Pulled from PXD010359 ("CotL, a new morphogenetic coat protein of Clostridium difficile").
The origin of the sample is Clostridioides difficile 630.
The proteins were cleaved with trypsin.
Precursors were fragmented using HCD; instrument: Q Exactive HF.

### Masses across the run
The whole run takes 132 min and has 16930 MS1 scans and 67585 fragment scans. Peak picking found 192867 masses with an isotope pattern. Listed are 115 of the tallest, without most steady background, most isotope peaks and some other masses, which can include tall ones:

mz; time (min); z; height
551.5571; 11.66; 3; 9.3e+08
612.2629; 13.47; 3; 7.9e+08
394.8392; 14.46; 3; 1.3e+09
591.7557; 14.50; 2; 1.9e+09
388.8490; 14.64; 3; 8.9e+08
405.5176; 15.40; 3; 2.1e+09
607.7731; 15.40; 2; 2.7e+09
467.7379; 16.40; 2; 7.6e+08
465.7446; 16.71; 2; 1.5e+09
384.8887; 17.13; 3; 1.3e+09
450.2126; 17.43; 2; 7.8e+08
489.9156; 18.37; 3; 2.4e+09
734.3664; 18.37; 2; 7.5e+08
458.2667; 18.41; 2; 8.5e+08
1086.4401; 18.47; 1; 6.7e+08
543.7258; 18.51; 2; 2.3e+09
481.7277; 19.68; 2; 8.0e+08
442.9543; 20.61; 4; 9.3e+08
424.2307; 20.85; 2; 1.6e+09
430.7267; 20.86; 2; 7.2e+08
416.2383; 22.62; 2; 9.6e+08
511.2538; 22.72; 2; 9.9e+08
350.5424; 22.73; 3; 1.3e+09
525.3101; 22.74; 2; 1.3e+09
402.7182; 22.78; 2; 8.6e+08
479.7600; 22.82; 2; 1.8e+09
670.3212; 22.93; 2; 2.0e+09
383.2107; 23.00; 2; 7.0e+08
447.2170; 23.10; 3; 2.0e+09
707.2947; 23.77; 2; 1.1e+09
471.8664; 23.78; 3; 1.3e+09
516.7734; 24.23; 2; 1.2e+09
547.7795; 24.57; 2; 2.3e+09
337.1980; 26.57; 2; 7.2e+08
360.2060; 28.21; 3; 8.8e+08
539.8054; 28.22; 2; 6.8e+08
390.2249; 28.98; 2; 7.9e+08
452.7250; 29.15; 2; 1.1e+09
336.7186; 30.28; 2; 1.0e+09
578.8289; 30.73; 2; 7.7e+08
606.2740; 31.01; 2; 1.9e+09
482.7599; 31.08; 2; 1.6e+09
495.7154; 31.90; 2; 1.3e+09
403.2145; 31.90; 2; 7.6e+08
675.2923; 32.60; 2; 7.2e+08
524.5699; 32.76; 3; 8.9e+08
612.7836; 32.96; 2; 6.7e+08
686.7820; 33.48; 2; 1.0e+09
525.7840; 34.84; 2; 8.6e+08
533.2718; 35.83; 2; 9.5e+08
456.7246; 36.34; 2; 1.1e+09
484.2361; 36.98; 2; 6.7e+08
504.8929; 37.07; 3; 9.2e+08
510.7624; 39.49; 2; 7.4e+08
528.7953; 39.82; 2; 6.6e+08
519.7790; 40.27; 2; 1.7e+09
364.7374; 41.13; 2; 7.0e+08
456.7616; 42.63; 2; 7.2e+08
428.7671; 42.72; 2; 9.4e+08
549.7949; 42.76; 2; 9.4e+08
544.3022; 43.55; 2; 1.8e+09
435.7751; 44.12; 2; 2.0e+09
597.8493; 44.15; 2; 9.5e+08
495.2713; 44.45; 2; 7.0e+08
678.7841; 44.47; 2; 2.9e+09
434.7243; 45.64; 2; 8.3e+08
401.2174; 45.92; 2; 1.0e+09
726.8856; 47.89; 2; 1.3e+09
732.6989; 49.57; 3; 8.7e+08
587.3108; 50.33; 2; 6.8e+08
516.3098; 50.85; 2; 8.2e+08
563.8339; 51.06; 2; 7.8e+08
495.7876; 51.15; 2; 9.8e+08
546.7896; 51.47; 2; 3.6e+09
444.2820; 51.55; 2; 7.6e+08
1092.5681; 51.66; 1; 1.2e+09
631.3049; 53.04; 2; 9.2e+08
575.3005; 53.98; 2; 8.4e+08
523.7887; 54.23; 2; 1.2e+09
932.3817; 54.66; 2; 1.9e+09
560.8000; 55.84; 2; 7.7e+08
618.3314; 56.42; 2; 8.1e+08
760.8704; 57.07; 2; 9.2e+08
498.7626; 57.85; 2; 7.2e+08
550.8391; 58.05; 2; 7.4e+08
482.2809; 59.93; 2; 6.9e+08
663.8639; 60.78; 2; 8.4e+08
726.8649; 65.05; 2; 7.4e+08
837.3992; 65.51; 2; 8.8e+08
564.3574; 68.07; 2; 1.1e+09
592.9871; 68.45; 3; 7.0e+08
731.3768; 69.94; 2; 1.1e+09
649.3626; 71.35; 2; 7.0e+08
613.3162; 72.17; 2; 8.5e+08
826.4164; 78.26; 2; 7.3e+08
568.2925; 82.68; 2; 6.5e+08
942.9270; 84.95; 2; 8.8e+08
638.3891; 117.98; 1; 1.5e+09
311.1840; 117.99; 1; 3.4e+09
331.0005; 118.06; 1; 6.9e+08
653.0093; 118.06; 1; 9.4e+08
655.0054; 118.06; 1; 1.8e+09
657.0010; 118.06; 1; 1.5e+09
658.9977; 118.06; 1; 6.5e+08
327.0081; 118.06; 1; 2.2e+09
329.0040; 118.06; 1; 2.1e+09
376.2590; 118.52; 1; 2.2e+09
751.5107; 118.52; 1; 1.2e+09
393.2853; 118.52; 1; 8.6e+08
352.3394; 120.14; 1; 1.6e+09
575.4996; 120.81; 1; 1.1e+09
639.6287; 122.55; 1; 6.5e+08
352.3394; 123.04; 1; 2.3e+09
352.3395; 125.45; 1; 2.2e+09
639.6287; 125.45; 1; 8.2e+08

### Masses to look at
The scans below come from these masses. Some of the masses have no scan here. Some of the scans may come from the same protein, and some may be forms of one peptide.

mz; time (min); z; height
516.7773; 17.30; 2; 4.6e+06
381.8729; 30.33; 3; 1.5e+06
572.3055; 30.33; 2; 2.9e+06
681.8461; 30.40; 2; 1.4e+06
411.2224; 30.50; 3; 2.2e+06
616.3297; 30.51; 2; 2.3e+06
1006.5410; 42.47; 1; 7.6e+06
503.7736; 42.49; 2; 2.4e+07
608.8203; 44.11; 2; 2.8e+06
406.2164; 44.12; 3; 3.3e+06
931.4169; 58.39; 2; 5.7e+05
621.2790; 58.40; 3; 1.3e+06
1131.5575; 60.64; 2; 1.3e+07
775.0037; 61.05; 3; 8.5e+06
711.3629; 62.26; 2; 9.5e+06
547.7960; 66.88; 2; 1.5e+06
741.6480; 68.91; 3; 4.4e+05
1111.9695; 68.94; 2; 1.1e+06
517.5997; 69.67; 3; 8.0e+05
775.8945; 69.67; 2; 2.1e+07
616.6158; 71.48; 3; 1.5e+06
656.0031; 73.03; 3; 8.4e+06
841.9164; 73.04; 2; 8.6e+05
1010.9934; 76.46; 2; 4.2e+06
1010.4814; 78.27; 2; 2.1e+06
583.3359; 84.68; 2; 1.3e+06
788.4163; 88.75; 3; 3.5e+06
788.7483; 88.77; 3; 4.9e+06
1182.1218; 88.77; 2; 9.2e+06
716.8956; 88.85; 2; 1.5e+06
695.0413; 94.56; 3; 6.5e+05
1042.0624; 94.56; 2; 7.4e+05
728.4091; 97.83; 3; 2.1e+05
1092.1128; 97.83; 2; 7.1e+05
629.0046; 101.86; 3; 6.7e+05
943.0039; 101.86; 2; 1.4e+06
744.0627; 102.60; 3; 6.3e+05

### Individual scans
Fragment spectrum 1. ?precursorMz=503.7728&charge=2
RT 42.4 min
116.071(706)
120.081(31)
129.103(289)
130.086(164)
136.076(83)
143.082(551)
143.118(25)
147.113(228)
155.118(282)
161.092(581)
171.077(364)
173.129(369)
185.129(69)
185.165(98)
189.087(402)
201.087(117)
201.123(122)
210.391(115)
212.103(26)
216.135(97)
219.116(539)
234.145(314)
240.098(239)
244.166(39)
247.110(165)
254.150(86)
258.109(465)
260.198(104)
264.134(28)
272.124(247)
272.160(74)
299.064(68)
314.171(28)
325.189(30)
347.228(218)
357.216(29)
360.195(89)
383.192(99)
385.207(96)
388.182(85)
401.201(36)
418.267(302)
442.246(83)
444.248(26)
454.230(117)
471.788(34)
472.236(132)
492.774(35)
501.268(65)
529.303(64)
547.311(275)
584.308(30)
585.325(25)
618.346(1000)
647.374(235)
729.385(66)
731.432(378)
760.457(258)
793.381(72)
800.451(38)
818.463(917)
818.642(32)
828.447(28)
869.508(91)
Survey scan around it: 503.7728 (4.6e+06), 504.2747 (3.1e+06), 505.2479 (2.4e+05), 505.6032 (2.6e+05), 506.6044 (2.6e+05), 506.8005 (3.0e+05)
Peptide candidates:
* STSLAEALSK [near certain]
Source protein: Dipicolinate synthase subunit A (spoVFA, Q184G1)
Peak labels: y1-18 at 129.103, y1-17 at 130.086, y1 at 147.113, a2 at 161.092, b2-18 at 171.077, internal-SL-28 at 173.129, internal-LA at 185.129, b2 at 189.087, internal-AE at 201.087, internal-SL at 201.123, y2-18 at 216.135, y2 at 234.145, internal-SLA-18 at 254.150, b3-18 at 258.109, internal-AEA at 272.124, internal-SLA at 272.160, internal-LAE at 314.171, y3 at 347.228, y7-18^2 at 357.216, internal-LAEA at 385.207, internal-SLAE at 401.201, y4 at 418.267, y5-18 at 529.303, y5 at 547.311, y6 at 618.346, y7 at 731.432, y8-18 at 800.451, y8 at 818.463

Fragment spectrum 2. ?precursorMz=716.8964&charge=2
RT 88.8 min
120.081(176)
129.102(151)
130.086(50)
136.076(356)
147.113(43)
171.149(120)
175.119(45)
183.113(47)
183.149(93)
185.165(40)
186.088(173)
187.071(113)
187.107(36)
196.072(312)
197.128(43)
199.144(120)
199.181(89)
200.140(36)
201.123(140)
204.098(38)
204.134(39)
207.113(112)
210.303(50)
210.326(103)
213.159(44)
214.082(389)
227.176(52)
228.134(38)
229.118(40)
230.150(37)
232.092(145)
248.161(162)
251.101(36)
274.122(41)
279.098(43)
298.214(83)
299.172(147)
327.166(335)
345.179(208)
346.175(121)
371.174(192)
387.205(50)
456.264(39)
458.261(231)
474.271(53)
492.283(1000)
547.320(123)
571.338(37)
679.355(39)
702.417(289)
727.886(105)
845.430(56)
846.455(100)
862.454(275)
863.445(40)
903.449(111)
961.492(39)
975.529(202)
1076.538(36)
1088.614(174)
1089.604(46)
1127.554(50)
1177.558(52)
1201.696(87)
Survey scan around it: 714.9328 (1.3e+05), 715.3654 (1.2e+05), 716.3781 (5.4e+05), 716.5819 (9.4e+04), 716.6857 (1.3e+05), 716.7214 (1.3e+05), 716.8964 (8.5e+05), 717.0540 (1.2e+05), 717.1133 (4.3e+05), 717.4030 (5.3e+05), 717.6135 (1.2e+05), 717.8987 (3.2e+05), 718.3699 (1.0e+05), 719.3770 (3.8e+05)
Peptide candidates:
* (+57.02)-SSIILC(+57.02)PIPFTK [likely]
Source protein: Dipicolinate synthase subunit A (spoVFA, Q184G1), if the peptide is right
Peak labels: imm. F at 120.081, y1-18 at 129.102, y1-17 at 130.086, y1 at 147.113, internal-SI-18 at 183.113, internal-II-28 at 199.181, internal-SI at 201.123, a2 at 204.098, b2-18 at 214.082, internal-II at 227.176, y2-18 at 230.150, b2 at 232.092, y2 at 248.161, internal-LC(+57.02) at 274.122, b3-18 at 327.166, b3 at 345.179, internal-PFT at 346.175, internal-LC(+57.02)P at 371.174, internal-ILC(+57.02) at 387.205, b4 at 458.261, y4-18 at 474.271, y4 at 492.283, b5 at 571.338, y6 at 702.417, y7-17 at 845.430, y7 at 862.454, y8 at 975.529, y9 at 1088.614, y10 at 1201.696

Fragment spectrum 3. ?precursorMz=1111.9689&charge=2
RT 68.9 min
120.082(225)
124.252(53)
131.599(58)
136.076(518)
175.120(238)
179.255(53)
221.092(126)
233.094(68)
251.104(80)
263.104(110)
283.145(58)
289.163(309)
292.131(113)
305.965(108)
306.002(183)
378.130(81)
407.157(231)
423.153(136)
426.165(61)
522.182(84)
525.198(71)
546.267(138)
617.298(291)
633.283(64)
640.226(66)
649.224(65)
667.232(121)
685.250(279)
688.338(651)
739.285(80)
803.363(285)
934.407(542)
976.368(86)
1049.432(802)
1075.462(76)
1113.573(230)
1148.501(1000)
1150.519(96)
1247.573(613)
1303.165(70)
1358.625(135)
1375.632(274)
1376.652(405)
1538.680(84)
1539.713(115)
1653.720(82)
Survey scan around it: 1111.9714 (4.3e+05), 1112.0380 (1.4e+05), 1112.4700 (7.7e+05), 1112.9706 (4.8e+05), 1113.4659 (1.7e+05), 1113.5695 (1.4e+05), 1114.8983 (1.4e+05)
Peptide candidates:
* YGSDFDYQVVDMDAAQENR [near certain]
Source protein: ATPase (CD630_30390, Q184M7)
Peak labels: imm. F at 120.082, imm. Y at 136.076, y1 at 175.120, b2 at 221.092, internal-DF at 263.104, y2 at 289.163, internal-YQ at 292.131, internal-DFD at 378.130, internal-DYQ at 407.157, b4 at 423.153, internal-FDY at 426.165, y4 at 546.267, y5 at 617.298, b6-18 at 667.232, b6 at 685.250, y6 at 688.338, y7 at 803.363, y8 at 934.407, b8 at 976.368, y9 at 1049.432, y10 at 1148.501, y11 at 1247.573, y12 at 1375.632, y13 at 1538.680, y14 at 1653.720

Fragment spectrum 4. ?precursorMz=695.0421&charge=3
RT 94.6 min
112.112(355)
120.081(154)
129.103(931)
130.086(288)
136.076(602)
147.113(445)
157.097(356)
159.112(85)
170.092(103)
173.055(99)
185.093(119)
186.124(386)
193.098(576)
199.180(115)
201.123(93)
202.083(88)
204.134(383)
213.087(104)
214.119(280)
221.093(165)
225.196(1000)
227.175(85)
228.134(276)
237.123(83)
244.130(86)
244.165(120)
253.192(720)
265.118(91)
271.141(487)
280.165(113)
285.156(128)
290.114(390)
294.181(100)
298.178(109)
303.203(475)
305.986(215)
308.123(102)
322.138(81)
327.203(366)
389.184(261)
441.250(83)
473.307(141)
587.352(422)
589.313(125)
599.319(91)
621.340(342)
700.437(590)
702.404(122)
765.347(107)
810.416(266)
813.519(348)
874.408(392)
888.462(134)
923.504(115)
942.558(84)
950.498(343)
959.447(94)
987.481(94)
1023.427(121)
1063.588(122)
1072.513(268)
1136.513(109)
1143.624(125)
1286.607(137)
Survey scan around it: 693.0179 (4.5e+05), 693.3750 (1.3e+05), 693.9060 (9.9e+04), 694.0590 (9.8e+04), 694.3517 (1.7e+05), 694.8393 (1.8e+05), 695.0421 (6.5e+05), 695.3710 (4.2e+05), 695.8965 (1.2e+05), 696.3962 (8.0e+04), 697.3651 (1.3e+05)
Peptide candidates:
* GYSVVTYGISNEIINGIVGK [near certain]
Source protein: Dipicolinate synthase subunit A (spoVFA, Q184G1)
Peak labels: y1-18 at 129.103, y1-17 at 130.086, imm. Y at 136.076, y1 at 147.113, y2-18 at 186.124, a2 at 193.098, y2 at 204.134, b2 at 221.093, internal-ING at 285.156, b3-18 at 290.114, y6^2 at 294.181, y3 at 303.203, b3 at 308.123, internal-TYG at 322.138, internal-GIVG at 327.203, b4-18 at 389.184, y5 at 473.307, y6 at 587.352, y7 at 700.437, y8 at 813.519, y18-17^2 at 923.504, y9 at 942.558, y11 at 1143.624

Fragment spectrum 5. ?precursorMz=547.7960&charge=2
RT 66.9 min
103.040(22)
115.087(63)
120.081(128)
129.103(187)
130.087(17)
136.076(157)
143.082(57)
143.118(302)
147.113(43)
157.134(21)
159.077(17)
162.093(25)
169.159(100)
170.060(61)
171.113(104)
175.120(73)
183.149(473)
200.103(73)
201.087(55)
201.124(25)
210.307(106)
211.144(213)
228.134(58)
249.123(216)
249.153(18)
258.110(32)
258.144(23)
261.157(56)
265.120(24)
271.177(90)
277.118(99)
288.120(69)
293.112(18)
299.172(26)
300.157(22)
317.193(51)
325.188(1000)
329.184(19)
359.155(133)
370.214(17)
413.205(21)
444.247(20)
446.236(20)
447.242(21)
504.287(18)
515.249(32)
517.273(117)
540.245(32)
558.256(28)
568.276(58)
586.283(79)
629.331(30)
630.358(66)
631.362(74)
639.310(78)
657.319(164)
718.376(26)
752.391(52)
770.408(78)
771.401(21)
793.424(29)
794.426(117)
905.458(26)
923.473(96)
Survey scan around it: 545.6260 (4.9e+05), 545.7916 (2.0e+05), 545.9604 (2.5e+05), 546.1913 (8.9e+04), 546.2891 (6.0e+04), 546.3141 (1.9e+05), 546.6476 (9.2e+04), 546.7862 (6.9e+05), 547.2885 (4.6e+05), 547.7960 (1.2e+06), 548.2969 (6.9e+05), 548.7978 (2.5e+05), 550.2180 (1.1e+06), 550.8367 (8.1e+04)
Peptide candidates:
* NLPITFFDK [long shot]
Source protein: ABC-type transport system, multidrug-family ATP-binding/permease (CD630_14730, Q18BZ3), if the peptide is right
Peak labels: imm. F at 120.081, y1-18 at 129.103, y1-17 at 130.087, y1 at 147.113, b2 at 228.134, b3 at 325.188, y5-18 at 639.310, y5 at 657.319, y6-18 at 752.391, y6 at 770.408
Probable second peptide in the scan: GIEYLAEAAR (2+, m/z 546.79): b2 at 171.113, y1 at 175.120, b3 at 300.157, y3 at 317.193, y4 at 446.236, y5 at 517.273, y6 at 630.358, y7 at 793.424

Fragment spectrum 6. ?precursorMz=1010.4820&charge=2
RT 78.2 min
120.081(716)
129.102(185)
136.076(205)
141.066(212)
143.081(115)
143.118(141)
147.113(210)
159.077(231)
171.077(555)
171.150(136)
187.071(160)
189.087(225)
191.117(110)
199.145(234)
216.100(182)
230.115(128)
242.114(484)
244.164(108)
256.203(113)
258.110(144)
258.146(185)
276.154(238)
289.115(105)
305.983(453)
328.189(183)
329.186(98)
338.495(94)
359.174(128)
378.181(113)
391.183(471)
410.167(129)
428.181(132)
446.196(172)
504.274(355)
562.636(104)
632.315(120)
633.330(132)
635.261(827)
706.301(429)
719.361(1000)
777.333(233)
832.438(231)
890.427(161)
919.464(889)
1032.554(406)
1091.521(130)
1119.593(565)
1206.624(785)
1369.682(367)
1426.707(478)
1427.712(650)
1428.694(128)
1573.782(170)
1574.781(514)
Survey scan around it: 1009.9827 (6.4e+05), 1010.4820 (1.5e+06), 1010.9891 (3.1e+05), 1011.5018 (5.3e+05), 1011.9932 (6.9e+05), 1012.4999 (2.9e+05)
Peptide candidates:
* STAN(+0.98)AFGYSSISLSQLDEK isolated at M+1 [very likely]
Source protein: Dipicolinate synthase subunit A (spoVFA, Q184G1)
Peak labels: imm. F at 120.081, y1-18 at 129.102, imm. Y at 136.076, y1 at 147.113, internal-AN(+0.98)-28 at 159.077, b2-18 at 171.077, internal-AN(+0.98) at 187.071, b2 at 189.087, internal-SQ at 216.100, b3-18 at 242.114, internal-AN(+0.98)A at 258.110, y2-18 at 258.146, y2 at 276.154, y3 at 391.183, b5-18 at 428.181, b5 at 446.196, y4 at 504.274, y5 at 632.315, y6 at 719.361, y7 at 832.438, y8 at 919.464, y9 at 1032.554, y10 at 1119.593, y11 at 1206.624, y12 at 1369.682, y13 at 1426.707, y13 13C at 1427.712, y14 at 1573.782, y14 13C at 1574.781

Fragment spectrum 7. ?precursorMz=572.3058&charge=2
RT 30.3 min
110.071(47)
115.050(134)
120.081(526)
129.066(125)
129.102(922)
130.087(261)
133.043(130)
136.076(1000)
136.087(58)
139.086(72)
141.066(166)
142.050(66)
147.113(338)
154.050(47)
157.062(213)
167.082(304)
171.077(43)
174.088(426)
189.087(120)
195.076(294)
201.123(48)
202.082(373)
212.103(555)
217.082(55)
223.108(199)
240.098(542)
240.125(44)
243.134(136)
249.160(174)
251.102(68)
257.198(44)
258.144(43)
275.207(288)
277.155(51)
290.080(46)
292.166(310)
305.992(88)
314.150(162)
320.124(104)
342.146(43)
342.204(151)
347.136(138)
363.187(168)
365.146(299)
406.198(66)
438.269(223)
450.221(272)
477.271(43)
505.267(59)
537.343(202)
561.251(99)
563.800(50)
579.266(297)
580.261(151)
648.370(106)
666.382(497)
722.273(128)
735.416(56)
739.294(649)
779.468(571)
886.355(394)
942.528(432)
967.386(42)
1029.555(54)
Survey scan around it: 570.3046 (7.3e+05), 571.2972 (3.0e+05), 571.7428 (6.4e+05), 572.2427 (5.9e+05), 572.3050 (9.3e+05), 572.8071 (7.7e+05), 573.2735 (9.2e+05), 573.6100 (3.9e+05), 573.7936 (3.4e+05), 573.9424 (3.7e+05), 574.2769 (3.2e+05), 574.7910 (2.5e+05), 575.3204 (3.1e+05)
Peptide candidates:
* NSYIEVYKK [near certain]
Source protein: ATPase (CD630_30390, Q184M7)
Peak labels: y1-18 at 129.102, y1-17 at 130.087, imm. Y at 136.076, y1 at 147.113, a2 at 174.088, b2 at 202.082, y2-18 at 257.198, y2 at 275.207, internal-IEV at 342.204, b3-18 at 347.136, b3 at 365.146, internal-YIE at 406.198, y3 at 438.269, internal-YIEV at 505.267, y4 at 537.343, y5-18 at 648.370, y5 at 666.382, y6 at 779.468, y7 at 942.528, y8 at 1029.555

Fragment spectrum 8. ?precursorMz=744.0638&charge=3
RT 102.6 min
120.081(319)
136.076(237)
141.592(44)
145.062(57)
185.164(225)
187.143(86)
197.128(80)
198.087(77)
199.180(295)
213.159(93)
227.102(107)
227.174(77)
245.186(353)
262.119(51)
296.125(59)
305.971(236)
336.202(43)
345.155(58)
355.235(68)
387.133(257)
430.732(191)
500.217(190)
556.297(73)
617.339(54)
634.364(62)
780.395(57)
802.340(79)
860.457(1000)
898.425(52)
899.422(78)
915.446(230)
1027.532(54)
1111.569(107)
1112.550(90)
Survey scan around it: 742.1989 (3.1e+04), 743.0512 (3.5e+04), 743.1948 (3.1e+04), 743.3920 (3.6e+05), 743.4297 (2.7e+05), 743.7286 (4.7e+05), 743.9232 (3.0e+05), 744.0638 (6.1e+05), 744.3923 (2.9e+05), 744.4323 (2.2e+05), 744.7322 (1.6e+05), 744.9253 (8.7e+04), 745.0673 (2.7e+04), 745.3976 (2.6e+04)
Peptide candidates:
* LLQFDYIFNTIPEC(+57.02)ILTK isolated at M+2 [very likely]
Source protein: Dipicolinate synthase subunit A (spoVFA, Q184G1)
Peak labels: imm. F at 120.081, imm. Y at 136.076, a2 at 199.180, internal-PE at 227.102, b2 at 227.174, internal-FN at 262.119, b3 at 355.235, internal-PEC(+57.02) at 387.133, y7^2 at 430.732, internal-IPEC(+57.02) at 500.217, b5 at 617.339, y5 at 634.364, b6 at 780.395, y7 at 860.457

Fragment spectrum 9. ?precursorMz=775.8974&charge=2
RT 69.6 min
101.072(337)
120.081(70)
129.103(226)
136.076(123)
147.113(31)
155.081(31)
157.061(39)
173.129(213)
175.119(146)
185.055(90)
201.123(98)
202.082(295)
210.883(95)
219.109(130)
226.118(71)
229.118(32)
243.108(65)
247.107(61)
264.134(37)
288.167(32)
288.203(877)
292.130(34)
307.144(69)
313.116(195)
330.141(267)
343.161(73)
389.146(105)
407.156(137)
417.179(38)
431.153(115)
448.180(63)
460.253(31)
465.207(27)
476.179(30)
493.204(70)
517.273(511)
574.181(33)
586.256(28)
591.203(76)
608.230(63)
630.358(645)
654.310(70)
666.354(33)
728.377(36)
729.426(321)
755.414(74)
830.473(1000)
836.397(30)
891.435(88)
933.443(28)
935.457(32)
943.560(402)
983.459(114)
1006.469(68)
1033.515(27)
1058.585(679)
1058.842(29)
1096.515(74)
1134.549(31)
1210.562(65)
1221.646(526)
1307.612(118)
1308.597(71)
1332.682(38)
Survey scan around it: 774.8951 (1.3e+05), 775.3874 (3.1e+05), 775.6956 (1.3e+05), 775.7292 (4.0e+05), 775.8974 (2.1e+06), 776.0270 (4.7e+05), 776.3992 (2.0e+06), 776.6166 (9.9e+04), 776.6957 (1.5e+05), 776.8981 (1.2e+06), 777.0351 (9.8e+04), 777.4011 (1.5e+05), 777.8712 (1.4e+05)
Peptide candidates:
* SNQYDITVIGGDLR [near certain]
Source protein: Dipicolinate synthase subunit A (spoVFA, Q184G1)
Peak labels: imm. Q at 101.072, imm. Y at 136.076, internal-TV-28 at 173.129, y1 at 175.119, b2-17 at 185.055, internal-TV at 201.123, b2 at 202.082, internal-DI at 229.118, internal-NQ at 243.108, internal-QY-28 at 264.134, y2 at 288.203, internal-QY at 292.130, b3-17 at 313.116, b3 at 330.141, internal-IGGD at 343.161, internal-QYD at 407.156, y4 at 460.253, a4 at 465.207, b4-17 at 476.179, b4 at 493.204, y5 at 517.273, b5-17 at 591.203, b5 at 608.230, y6 at 630.358, y12-18^2 at 666.354, y7 at 729.426, y8 at 830.473, y9 at 943.560, y10 at 1058.585, y11 at 1221.646, y12-17 at 1332.682

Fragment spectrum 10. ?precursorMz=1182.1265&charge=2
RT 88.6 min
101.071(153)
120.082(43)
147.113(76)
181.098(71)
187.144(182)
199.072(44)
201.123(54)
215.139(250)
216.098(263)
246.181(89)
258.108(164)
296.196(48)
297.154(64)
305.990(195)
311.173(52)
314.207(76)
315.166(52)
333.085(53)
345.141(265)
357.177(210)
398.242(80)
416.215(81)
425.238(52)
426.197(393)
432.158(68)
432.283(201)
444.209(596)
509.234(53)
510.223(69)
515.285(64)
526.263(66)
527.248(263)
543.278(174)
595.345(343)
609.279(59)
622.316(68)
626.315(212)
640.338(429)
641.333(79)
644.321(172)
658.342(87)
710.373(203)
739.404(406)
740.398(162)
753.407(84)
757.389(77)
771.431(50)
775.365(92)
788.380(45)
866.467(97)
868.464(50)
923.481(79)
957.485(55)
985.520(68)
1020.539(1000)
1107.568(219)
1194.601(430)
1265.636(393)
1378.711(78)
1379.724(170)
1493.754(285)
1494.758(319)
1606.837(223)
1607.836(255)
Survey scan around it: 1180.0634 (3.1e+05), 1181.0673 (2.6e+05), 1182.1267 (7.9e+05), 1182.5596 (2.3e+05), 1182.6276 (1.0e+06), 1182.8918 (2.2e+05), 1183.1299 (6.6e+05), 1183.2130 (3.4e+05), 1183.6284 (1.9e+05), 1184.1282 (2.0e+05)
Peptide candidates:
* VSQEVTIIDIASSPGGVDYSVVK [very likely]
Source protein: Dipicolinate synthase subunit A (spoVFA, Q184G1)
Peak labels: imm. Q at 101.071, y1 at 147.113, internal-TI-28 at 187.144, internal-VT at 201.123, internal-TI at 215.139, internal-SQ at 216.098, y2 at 246.181, internal-QE at 258.108, internal-VTI-18 at 296.196, b3-18 at 297.154, internal-PGGV at 311.173, internal-VTI at 314.207, b3 at 315.166, internal-SQE at 345.141, internal-QEV at 357.177, a4 at 416.215, b4-18 at 426.197, y4 at 432.283, b4 at 444.209, a5 at 515.285, b5 at 543.278, y5 at 595.345, b6-18 at 626.315, b6 at 644.321, y6 at 710.373, b7-18 at 739.404, y8 at 866.467, y9 at 923.481, b9 at 985.520, y10 at 1020.539, y11 at 1107.568, y12 at 1194.601, y13 at 1265.636, y14 at 1378.711, y15 at 1493.754, y15 13C at 1494.758, y16 at 1606.837, y16 13C at 1607.836

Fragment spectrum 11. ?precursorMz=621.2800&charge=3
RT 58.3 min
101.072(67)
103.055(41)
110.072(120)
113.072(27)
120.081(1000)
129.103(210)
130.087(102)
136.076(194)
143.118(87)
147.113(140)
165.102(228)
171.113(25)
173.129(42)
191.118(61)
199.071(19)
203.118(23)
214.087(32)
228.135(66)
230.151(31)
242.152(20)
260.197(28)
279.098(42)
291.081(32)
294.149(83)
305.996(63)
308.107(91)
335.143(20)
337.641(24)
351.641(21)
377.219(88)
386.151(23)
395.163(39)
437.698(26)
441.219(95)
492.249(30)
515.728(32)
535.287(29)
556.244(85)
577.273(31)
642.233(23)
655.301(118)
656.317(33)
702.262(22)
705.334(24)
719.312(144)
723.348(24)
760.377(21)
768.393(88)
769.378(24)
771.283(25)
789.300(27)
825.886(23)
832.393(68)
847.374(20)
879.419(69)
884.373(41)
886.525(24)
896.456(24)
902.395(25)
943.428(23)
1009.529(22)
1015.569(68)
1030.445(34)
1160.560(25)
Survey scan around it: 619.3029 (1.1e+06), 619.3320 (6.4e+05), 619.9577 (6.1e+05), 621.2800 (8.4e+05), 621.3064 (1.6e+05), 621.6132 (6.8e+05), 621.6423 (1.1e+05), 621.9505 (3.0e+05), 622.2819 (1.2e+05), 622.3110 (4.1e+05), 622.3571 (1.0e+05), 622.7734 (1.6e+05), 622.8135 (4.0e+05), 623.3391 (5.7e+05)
Peptide candidates:
* FC(+57.02)EQHSIQIYDFM(+15.99)K [near certain]
Source protein: Dipicolinate synthase subunit A (spoVFA, Q184G1)
Peak labels: imm. Q at 101.072, imm. H at 110.072, imm. F at 120.081, y1-18 at 129.103, y1-17 at 130.087, imm. Y at 136.076, y1 at 147.113, y2-64 at 230.151, internal-IQ at 242.152, internal-YD at 279.098, y2 at 294.149, b2 at 308.107, b5^2 at 351.641, y3-64 at 377.219, b6-18^2 at 386.151, y3 at 441.219, y4-64 at 492.249, b8^2 at 515.728, y4 at 556.244, b5 at 702.262, y5 at 719.312, y6-64 at 768.393, b6-18 at 771.283, b6 at 789.300, y6 at 832.393, b7-18 at 884.373, y7-64 at 896.456, b7 at 902.395, y7-17 at 943.428, b8 at 1030.445, y9 at 1160.560

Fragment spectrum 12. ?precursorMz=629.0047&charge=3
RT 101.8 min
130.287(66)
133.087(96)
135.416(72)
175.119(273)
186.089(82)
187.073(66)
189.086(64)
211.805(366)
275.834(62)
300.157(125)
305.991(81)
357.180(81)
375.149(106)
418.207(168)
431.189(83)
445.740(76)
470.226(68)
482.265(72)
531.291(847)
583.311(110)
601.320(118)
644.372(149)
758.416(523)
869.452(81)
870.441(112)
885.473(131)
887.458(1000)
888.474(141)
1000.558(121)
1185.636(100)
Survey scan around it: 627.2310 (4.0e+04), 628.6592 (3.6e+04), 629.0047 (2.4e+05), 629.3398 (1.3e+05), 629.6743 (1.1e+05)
Peptide candidates:
* TSGEILVNAIENIINER [near certain]
Source protein: Dipicolinate synthase subunit A (spoVFA, Q184G1)
Peak labels: y1 at 175.119, internal-NA at 186.089, internal-GE at 187.073, b2 at 189.086, internal-GEI at 300.157, internal-IEN at 357.180, b4 at 375.149, y3 at 418.207, b5-18 at 470.226, y4 at 531.291, b6-18 at 583.311, b6 at 601.320, y5 at 644.372, y6 at 758.416, y7-18 at 869.452, y7-17 at 870.441, b9 at 885.473, y7 at 887.458, y8 at 1000.558, y10 at 1185.636

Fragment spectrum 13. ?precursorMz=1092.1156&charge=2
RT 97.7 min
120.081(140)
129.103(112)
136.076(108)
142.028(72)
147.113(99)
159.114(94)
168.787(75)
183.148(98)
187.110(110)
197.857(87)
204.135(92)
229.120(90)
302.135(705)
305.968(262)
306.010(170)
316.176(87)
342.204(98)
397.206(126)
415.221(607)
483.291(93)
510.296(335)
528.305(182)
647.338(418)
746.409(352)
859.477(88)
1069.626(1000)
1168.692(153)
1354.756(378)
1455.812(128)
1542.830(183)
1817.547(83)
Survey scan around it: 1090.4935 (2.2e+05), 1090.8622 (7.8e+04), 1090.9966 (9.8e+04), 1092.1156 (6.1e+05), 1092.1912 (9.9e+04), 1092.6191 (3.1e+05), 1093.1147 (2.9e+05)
Peptide candidates:
* SVDLILSTGEVPLIVGESGIGK [near certain]
Source protein: ATPase (CD630_30390, Q184M7)
Peak labels: y1-18 at 129.103, y1 at 147.113, a2 at 159.114, b2 at 187.110, y2 at 204.135, internal-DL at 229.120, b3 at 302.135, internal-DLI at 342.204, b4-18 at 397.206, b4 at 415.221, b5-18 at 510.296, b5 at 528.305, y7 at 647.338, y8 at 746.409, y9 at 859.477, y11 at 1069.626, y12 at 1168.692, y14 at 1354.756, y15 at 1455.812, y16 at 1542.830

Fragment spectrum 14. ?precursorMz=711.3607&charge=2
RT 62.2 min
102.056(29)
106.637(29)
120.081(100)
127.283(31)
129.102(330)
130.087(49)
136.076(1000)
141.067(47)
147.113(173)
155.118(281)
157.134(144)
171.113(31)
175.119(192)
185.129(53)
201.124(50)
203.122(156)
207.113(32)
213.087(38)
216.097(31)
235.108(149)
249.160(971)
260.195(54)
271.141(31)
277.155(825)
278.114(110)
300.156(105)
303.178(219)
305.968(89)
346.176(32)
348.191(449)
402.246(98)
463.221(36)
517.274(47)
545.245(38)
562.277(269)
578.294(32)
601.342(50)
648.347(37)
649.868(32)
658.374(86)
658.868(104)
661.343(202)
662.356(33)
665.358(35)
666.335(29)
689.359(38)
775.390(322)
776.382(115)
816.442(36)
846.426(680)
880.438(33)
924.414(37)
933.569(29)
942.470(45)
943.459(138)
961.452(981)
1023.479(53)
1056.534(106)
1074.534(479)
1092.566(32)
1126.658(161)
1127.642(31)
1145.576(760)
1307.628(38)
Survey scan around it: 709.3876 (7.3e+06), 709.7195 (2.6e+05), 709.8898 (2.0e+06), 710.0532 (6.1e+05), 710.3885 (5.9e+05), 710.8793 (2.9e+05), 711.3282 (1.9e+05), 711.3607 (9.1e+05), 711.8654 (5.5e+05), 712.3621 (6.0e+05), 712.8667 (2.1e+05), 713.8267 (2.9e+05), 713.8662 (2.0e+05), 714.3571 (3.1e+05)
Peptide candidates:
* LYALDANVC(+57.02)VGAR [near certain]
Source protein: Dipicolinate synthase subunit A (spoVFA, Q184G1)
Peak labels: imm. Y at 136.076, internal-AL-28 at 157.134, y1 at 175.119, internal-AL at 185.129, internal-YA-28 at 207.113, internal-YA at 235.108, a2 at 249.160, b2 at 277.155, internal-ALD at 300.156, y3 at 303.178, b3 at 348.191, y4 at 402.246, internal-YALD at 463.221, y5-17 at 545.245, y5 at 562.277, y6 at 661.343, y7 at 775.390, y8 at 846.426, y9 at 961.452, y10-18 at 1056.534, y10 at 1074.534, y11 at 1145.576

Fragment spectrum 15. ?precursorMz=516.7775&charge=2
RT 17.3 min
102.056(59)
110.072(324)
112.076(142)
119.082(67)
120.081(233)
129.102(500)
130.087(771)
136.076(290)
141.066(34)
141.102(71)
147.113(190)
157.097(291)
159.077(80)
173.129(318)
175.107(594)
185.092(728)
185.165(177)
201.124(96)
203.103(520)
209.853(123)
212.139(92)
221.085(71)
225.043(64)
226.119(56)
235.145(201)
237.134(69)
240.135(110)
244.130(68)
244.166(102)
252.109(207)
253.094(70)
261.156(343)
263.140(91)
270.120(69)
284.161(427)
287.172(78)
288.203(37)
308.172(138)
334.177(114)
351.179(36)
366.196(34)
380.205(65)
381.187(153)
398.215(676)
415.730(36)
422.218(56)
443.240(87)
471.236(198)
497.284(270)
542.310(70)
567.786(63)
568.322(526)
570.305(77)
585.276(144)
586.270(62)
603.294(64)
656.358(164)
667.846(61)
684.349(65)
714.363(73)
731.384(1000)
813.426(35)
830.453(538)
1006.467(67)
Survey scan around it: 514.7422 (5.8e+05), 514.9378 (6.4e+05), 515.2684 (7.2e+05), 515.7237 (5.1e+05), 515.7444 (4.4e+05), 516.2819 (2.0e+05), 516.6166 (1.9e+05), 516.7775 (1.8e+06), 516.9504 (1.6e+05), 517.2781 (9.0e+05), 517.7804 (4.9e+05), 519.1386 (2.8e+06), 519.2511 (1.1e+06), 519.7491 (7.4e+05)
Peptide candidates:
* TTVYAVHNK [near certain]
Source protein: ATPase (CD630_30390, Q184M7)
Peak labels: imm. H at 110.072, y1-18 at 129.102, y1-17 at 130.087, imm. Y at 136.076, y1 at 147.113, internal-TV-28 at 173.129, a2 at 175.107, b2-18 at 185.092, internal-TV at 201.124, b2 at 203.103, internal-VY-28 at 235.145, internal-VH at 237.134, y2-17 at 244.130, internal-HN at 252.109, y2 at 261.156, internal-VY at 263.140, b3-18 at 284.161, internal-AVH at 308.172, internal-VYA at 334.177, internal-VHN at 351.179, y6^2 at 366.196, y3-18 at 380.205, y3-17 at 381.187, y3 at 398.215, y7^2 at 415.730, internal-AVHN at 422.218, internal-YAVH at 471.236, y4 at 497.284, y5 at 568.322, y6-17 at 714.363, y6 at 731.384, y7-17 at 813.426, y7 at 830.453

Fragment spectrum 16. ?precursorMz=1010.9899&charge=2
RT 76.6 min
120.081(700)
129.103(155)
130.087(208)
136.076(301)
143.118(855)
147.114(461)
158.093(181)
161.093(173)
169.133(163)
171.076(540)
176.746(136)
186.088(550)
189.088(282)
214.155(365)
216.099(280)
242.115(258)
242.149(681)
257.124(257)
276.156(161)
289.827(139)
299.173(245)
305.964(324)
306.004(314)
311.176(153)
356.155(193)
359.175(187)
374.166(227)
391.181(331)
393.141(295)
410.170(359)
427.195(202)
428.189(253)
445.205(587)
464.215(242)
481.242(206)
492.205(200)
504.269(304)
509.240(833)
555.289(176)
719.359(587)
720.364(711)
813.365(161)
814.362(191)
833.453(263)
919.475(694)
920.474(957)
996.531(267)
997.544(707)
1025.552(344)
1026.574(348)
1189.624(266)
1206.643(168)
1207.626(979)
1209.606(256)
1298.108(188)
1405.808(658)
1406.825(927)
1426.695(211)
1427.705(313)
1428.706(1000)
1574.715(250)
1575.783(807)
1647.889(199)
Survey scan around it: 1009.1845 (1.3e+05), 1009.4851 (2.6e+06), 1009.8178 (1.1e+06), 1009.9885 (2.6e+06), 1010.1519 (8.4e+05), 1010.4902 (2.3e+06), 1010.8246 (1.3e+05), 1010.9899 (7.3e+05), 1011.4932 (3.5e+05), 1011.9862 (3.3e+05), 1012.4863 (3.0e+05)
Peptide candidates:
* STANAFGYSSISLSQLDEK isolated at M+3 [near certain]
Source protein: Dipicolinate synthase subunit A (spoVFA, Q184G1)
Peak labels: imm. F at 120.081, y1-18 at 129.103, y1-17 at 130.087, imm. Y at 136.076, y1 at 147.114, a2 at 161.093, b2-18 at 171.076, b2 at 189.088, b3-18 at 242.115, internal-ANA at 257.124, y2 at 276.156, b4-18 at 356.155, b4 at 374.166, y3 at 391.181, b5-18 at 427.195, b5 at 445.205, y4 at 504.269, y6 at 719.359, y6 13C at 720.364, y8 at 919.475, y8 13C at 920.474, y13 at 1426.695, y13 13C at 1427.705, y13 13C2 at 1428.706

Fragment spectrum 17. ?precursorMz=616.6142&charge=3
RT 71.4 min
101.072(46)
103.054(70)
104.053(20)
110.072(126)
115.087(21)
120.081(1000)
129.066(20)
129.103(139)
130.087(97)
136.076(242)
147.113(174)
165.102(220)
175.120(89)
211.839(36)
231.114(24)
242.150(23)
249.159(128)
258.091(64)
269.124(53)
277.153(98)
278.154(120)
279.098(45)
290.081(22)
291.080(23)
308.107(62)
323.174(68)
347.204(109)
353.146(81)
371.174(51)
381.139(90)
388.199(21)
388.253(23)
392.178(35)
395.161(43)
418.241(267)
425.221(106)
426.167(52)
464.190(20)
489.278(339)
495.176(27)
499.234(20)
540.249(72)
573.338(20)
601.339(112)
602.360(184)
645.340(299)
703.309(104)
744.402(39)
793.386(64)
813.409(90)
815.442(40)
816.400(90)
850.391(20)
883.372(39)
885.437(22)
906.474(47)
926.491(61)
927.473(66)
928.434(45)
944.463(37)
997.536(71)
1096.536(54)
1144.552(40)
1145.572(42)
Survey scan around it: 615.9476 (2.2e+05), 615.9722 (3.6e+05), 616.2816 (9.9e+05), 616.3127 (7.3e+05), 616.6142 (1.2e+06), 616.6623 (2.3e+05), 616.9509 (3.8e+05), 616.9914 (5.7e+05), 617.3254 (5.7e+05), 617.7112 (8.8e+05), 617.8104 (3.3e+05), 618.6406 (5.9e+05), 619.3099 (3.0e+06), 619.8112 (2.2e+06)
Peptide candidates:
* FC(+57.02)EQHSIQIYDFMK isolated at M+2 [very likely]
* FC(+57.02)EQHSIQ(+0.98)IYDFMK isolated at M+1 [long shot]
A deamidated peptide is hard to tell from a heavier isotope of the unmodified one.
Source protein: Dipicolinate synthase subunit A (spoVFA, Q184G1)
Peak labels, assuming the first: imm. Q at 101.072, imm. M at 104.053, imm. H at 110.072, imm. F at 120.081, y1-18 at 129.103, y1-17 at 130.087, imm. Y at 136.076, y1 at 147.113, y2 at 278.154, b2 at 308.107, y3 at 425.221, internal-YDF at 426.167, y4 at 540.249, y5 at 703.309, y6 at 816.400, y7 at 944.463, y9 at 1144.552

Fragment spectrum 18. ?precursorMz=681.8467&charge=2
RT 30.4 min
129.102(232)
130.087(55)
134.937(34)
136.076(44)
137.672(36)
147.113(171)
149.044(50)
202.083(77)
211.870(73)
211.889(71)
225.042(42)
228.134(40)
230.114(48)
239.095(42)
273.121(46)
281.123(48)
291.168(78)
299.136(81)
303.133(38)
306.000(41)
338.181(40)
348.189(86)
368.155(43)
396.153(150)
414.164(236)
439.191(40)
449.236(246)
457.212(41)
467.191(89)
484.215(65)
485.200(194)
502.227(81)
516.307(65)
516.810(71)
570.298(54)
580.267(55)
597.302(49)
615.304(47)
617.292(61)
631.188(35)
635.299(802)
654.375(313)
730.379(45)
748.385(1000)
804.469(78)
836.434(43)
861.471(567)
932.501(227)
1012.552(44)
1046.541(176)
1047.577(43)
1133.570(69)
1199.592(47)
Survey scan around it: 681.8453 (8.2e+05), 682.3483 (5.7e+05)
Peptide candidates:
* AGTSNAIIGETGSGK [near certain]
Source protein: ABC-type transport system, multidrug-family ATP-binding/permease (CD630_14730, Q18BZ3)
Peak labels: y1-18 at 129.102, y1-17 at 130.087, y1 at 147.113, internal-SN at 202.083, b3 at 230.114, internal-SNA at 273.121, y3 at 291.168, b4-18 at 299.136, y4 at 348.189, b5-17 at 414.164, y5 at 449.236, b6-18 at 484.215, b6-17 at 485.200, b6 at 502.227, b7-18 at 597.302, b7 at 615.304, y7-18 at 617.292, y7 at 635.299, y8-18 at 730.379, y8 at 748.385, y9 at 861.471, y10 at 932.501, y11 at 1046.541, y12 at 1133.570

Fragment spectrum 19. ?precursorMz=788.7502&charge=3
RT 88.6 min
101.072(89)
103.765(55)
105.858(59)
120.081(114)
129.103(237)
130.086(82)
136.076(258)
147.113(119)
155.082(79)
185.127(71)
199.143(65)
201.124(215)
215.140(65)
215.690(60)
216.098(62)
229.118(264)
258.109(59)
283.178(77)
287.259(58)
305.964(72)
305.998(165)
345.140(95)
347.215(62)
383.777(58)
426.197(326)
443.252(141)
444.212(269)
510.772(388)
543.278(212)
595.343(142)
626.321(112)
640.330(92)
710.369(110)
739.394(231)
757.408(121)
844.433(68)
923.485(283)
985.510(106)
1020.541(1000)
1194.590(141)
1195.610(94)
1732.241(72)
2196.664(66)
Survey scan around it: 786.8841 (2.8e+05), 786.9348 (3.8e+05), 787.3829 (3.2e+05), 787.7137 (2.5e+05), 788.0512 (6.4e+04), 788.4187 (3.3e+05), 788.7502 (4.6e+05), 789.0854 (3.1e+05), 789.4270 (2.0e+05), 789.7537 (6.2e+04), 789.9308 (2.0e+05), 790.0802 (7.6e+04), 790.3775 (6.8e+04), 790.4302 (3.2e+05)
Peptide candidates:
* VSQEVTIIDIASSPGGVDYSVVK isolated at M+1 [very likely]
Source protein: Dipicolinate synthase subunit A (spoVFA, Q184G1)
Peak labels: imm. Q at 101.072, y1-18 at 129.103, y1-17 at 130.086, imm. Y at 136.076, y1 at 147.113, internal-PG at 155.082, internal-IA at 185.127, internal-VV at 199.143, internal-VT at 201.124, internal-TI at 215.140, internal-SQ at 216.098, internal-EV at 229.118, internal-QE at 258.109, internal-SQE at 345.140, b4-18 at 426.197, internal-EVTI at 443.252, b4 at 444.212, y10^2 at 510.772, b5 at 543.278, y5 at 595.343, b6-18 at 626.321, y6 at 710.369, b7-18 at 739.394, b7 at 757.408, y9 at 923.485, b9 at 985.510, y10 at 1020.541, y12 at 1194.590

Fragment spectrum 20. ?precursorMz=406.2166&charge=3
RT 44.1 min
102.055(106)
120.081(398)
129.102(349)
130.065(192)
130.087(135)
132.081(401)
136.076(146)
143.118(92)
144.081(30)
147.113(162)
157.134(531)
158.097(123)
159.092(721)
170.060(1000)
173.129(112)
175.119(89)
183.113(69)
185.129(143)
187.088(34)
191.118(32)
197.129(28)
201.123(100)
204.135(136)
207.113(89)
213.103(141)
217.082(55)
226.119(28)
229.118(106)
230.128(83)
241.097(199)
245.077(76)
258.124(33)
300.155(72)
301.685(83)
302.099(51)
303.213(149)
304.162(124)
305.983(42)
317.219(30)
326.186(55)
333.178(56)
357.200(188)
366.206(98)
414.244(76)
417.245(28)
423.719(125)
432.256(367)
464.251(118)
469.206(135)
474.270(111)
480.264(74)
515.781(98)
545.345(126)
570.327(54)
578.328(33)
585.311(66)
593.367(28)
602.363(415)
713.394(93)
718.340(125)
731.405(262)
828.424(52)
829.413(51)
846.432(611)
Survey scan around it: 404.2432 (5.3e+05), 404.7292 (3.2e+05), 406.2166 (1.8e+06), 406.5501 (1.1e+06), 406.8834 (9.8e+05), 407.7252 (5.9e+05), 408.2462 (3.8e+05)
Peptide candidates:
* WAIDEGIERK [near certain]
Source protein: ATPase (CD630_30390, Q184M7)
Peak labels: imm. E at 102.055, y1-18 at 129.102, y1-17 at 130.087, y1 at 147.113, internal-AI-28 at 157.134, imm. W at 159.092, internal-AI at 185.129, internal-ID-28 at 201.123, internal-DE-28 at 217.082, internal-ID at 229.118, a2 at 230.128, internal-DE at 245.077, b2 at 258.124, internal-AID at 300.155, y5^2 at 301.685, internal-DEG at 302.099, y2 at 303.213, y6-18^2 at 357.200, y6^2 at 366.206, y3-18 at 414.244, y7^2 at 423.719, y3 at 432.256, y8^2 at 480.264, y9^2 at 515.781, y4 at 545.345, y5 at 602.363, y6-18 at 713.394, y6 at 731.405, y7-18 at 828.424, y7-17 at 829.413, y7 at 846.432

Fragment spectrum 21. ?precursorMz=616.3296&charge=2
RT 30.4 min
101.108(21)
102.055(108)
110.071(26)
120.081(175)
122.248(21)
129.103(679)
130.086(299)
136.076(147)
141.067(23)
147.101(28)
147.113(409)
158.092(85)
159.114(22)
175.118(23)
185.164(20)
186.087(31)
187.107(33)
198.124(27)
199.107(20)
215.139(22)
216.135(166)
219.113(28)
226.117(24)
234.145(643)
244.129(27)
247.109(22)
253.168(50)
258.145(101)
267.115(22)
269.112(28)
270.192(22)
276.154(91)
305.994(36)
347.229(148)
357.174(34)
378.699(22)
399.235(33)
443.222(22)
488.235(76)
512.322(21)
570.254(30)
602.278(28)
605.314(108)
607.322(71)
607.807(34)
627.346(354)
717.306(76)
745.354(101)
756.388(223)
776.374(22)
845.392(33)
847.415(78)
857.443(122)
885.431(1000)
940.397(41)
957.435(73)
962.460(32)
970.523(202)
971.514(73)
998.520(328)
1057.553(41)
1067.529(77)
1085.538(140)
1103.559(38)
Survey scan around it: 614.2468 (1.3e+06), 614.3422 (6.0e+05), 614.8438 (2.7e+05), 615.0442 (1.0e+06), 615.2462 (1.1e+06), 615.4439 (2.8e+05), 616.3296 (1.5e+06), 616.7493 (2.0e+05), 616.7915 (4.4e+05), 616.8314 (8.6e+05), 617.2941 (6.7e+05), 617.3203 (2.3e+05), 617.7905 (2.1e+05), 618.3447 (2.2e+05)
Peptide candidates:
* LREIDEEISK [near certain]
Source protein: ATPase (CD630_30390, Q184M7)
Peak labels: imm. K at 101.108, imm. E at 102.055, y1-18 at 129.103, y1-17 at 130.086, y1 at 147.113, y2-18 at 216.135, y2 at 234.145, b2-17 at 253.168, b2 at 270.192, y3 at 347.229, b6^2 at 378.699, b3 at 399.235, b7^2 at 443.222, b4 at 512.322, y5 at 605.314, p-18^2 at 607.322, b5 at 627.346, b6 at 756.388, a7 at 857.443, b7 at 885.431, y8 at 962.460, a8 at 970.523, b8 at 998.520, a9 at 1057.553, b9-18 at 1067.529, b9 at 1085.538

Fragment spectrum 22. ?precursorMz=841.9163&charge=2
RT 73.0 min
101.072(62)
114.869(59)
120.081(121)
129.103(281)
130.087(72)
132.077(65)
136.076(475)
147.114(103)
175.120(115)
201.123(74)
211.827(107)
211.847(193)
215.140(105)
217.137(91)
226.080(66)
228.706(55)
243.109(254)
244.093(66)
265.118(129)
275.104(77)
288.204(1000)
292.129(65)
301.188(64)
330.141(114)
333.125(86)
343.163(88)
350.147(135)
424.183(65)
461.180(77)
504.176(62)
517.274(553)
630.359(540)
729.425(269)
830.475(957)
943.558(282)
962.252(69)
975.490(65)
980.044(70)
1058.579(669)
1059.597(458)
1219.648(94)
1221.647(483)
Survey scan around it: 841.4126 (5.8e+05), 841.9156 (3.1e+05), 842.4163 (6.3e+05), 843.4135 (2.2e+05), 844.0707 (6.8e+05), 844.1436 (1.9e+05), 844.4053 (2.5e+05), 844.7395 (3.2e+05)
Peptide candidates:
* MSNQYDITVIGGDLR isolated at M+1 [near certain]
Source protein: Dipicolinate synthase subunit A (spoVFA, Q184G1)
Peak labels: imm. Q at 101.072, imm. Y at 136.076, y1 at 175.120, internal-TV at 201.123, internal-IT at 215.140, internal-NQ at 243.109, y2 at 288.204, internal-QY at 292.129, internal-SNQ at 330.141, b3 at 333.125, internal-IGGD at 343.163, b4 at 461.180, y5 at 517.274, y6 at 630.359, y7 at 729.425, y8 at 830.475, y9 at 943.558, y10 at 1058.579, y11 at 1221.647

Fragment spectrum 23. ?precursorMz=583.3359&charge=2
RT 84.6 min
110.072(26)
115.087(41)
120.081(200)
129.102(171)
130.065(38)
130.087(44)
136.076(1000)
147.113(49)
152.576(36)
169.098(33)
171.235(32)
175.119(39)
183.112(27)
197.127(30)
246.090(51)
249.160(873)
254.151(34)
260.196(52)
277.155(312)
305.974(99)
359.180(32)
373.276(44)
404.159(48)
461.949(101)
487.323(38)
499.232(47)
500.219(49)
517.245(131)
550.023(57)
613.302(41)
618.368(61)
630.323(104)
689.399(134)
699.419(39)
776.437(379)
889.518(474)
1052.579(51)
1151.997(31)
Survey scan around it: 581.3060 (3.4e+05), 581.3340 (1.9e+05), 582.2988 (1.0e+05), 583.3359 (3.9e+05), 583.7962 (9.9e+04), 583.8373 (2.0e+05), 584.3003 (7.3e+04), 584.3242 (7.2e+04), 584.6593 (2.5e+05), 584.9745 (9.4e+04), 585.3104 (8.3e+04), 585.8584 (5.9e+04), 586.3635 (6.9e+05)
Peptide candidates:
* LYLSAMNILK [near certain]
Source protein: ATPase (CD630_30390, Q184M7)
Peak labels: y1-18 at 129.102, y1-17 at 130.087, imm. Y at 136.076, y1 at 147.113, internal-MN at 246.090, a2 at 249.160, y2 at 260.196, b2 at 277.155, y3 at 373.276, internal-SAMN at 404.159, y4 at 487.323, y5 at 618.368, y6 at 689.399, y7 at 776.437, y8 at 889.518, y9 at 1052.579

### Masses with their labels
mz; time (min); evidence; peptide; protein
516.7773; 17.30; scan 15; TTVYAVHNK; ATPase (Q184M7)
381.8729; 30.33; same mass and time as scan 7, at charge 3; NSYIEVYKK; ATPase (Q184M7)
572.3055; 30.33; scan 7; NSYIEVYKK; ATPase (Q184M7)
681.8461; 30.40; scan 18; AGTSNAIIGETGSGK; ABC-type transport system, multidrug-family ATP-binding/permease (Q18BZ3)
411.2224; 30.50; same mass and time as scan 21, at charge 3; LREIDEEISK; ATPase (Q184M7)
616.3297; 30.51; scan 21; LREIDEEISK; ATPase (Q184M7)
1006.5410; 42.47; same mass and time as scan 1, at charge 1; STSLAEALSK; spoVFA
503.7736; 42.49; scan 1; STSLAEALSK; spoVFA
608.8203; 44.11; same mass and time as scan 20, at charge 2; WAIDEGIERK; ATPase (Q184M7)
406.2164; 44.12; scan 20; WAIDEGIERK; ATPase (Q184M7)
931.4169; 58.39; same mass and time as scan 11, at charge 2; FC(+57.02)EQHSIQIYDFM(+15.99)K; spoVFA
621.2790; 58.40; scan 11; FC(+57.02)EQHSIQIYDFM(+15.99)K; spoVFA
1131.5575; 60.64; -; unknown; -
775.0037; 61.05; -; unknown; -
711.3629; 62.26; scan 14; LYALDANVC(+57.02)VGAR; spoVFA
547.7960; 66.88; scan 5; NLPITFFDK (only a guess); ABC-type transport system, multidrug-family ATP-binding/permease (Q18BZ3), if the peptide is right
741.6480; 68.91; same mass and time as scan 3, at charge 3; YGSDFDYQVVDMDAAQENR; ATPase (Q184M7)
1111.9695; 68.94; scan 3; YGSDFDYQVVDMDAAQENR; ATPase (Q184M7)
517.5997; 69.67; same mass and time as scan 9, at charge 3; SNQYDITVIGGDLR; spoVFA
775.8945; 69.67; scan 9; SNQYDITVIGGDLR; spoVFA
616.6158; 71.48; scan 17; FC(+57.02)EQHSIQIYDFMK isolated at M+2; spoVFA
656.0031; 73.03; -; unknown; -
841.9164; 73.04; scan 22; MSNQYDITVIGGDLR isolated at M+1; spoVFA
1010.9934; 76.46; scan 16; STANAFGYSSISLSQLDEK isolated at M+3; spoVFA
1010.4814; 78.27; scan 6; STAN(+0.98)AFGYSSISLSQLDEK isolated at M+1; spoVFA
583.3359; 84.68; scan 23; LYLSAMNILK; ATPase (Q184M7)
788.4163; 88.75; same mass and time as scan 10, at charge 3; VSQEVTIIDIASSPGGVDYSVVK; spoVFA
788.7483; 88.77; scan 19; VSQEVTIIDIASSPGGVDYSVVK isolated at M+1; spoVFA
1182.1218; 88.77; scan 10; VSQEVTIIDIASSPGGVDYSVVK; spoVFA
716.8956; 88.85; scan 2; (+57.02)-SSIILC(+57.02)PIPFTK (uncertain); spoVFA, if the peptide is right
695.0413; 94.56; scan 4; GYSVVTYGISNEIINGIVGK; spoVFA
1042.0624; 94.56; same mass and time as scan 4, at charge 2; GYSVVTYGISNEIINGIVGK; spoVFA
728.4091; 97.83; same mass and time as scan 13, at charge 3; SVDLILSTGEVPLIVGESGIGK; ATPase (Q184M7)
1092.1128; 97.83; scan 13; SVDLILSTGEVPLIVGESGIGK; ATPase (Q184M7)
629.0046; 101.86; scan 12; TSGEILVNAIENIINER; spoVFA
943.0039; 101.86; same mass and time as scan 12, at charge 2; TSGEILVNAIENIINER; spoVFA
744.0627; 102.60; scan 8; LLQFDYIFNTIPEC(+57.02)ILTK isolated at M+2; spoVFA

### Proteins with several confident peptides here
- Scans 1, 4, 6, 8, 9, 10, 11, 12, 14, 16, 17, 19 and 22: 10 peptides of Dipicolinate synthase subunit A (spoVFA, Q184G1). These scans cover residues 1-15, 27-56, 109-122, 171-183, 189-225, 231-253 and 273-289 of its 291 residues. Scan 2 may belong here too.
- Scans 3, 7, 13, 15, 20, 21 and 23: 7 peptides of ATPase (CD630_30390, Q184M7). These scans cover residues 9-30, 81-99, 151-169, 185-194, 298-307 and 348-356 of its 376 residues.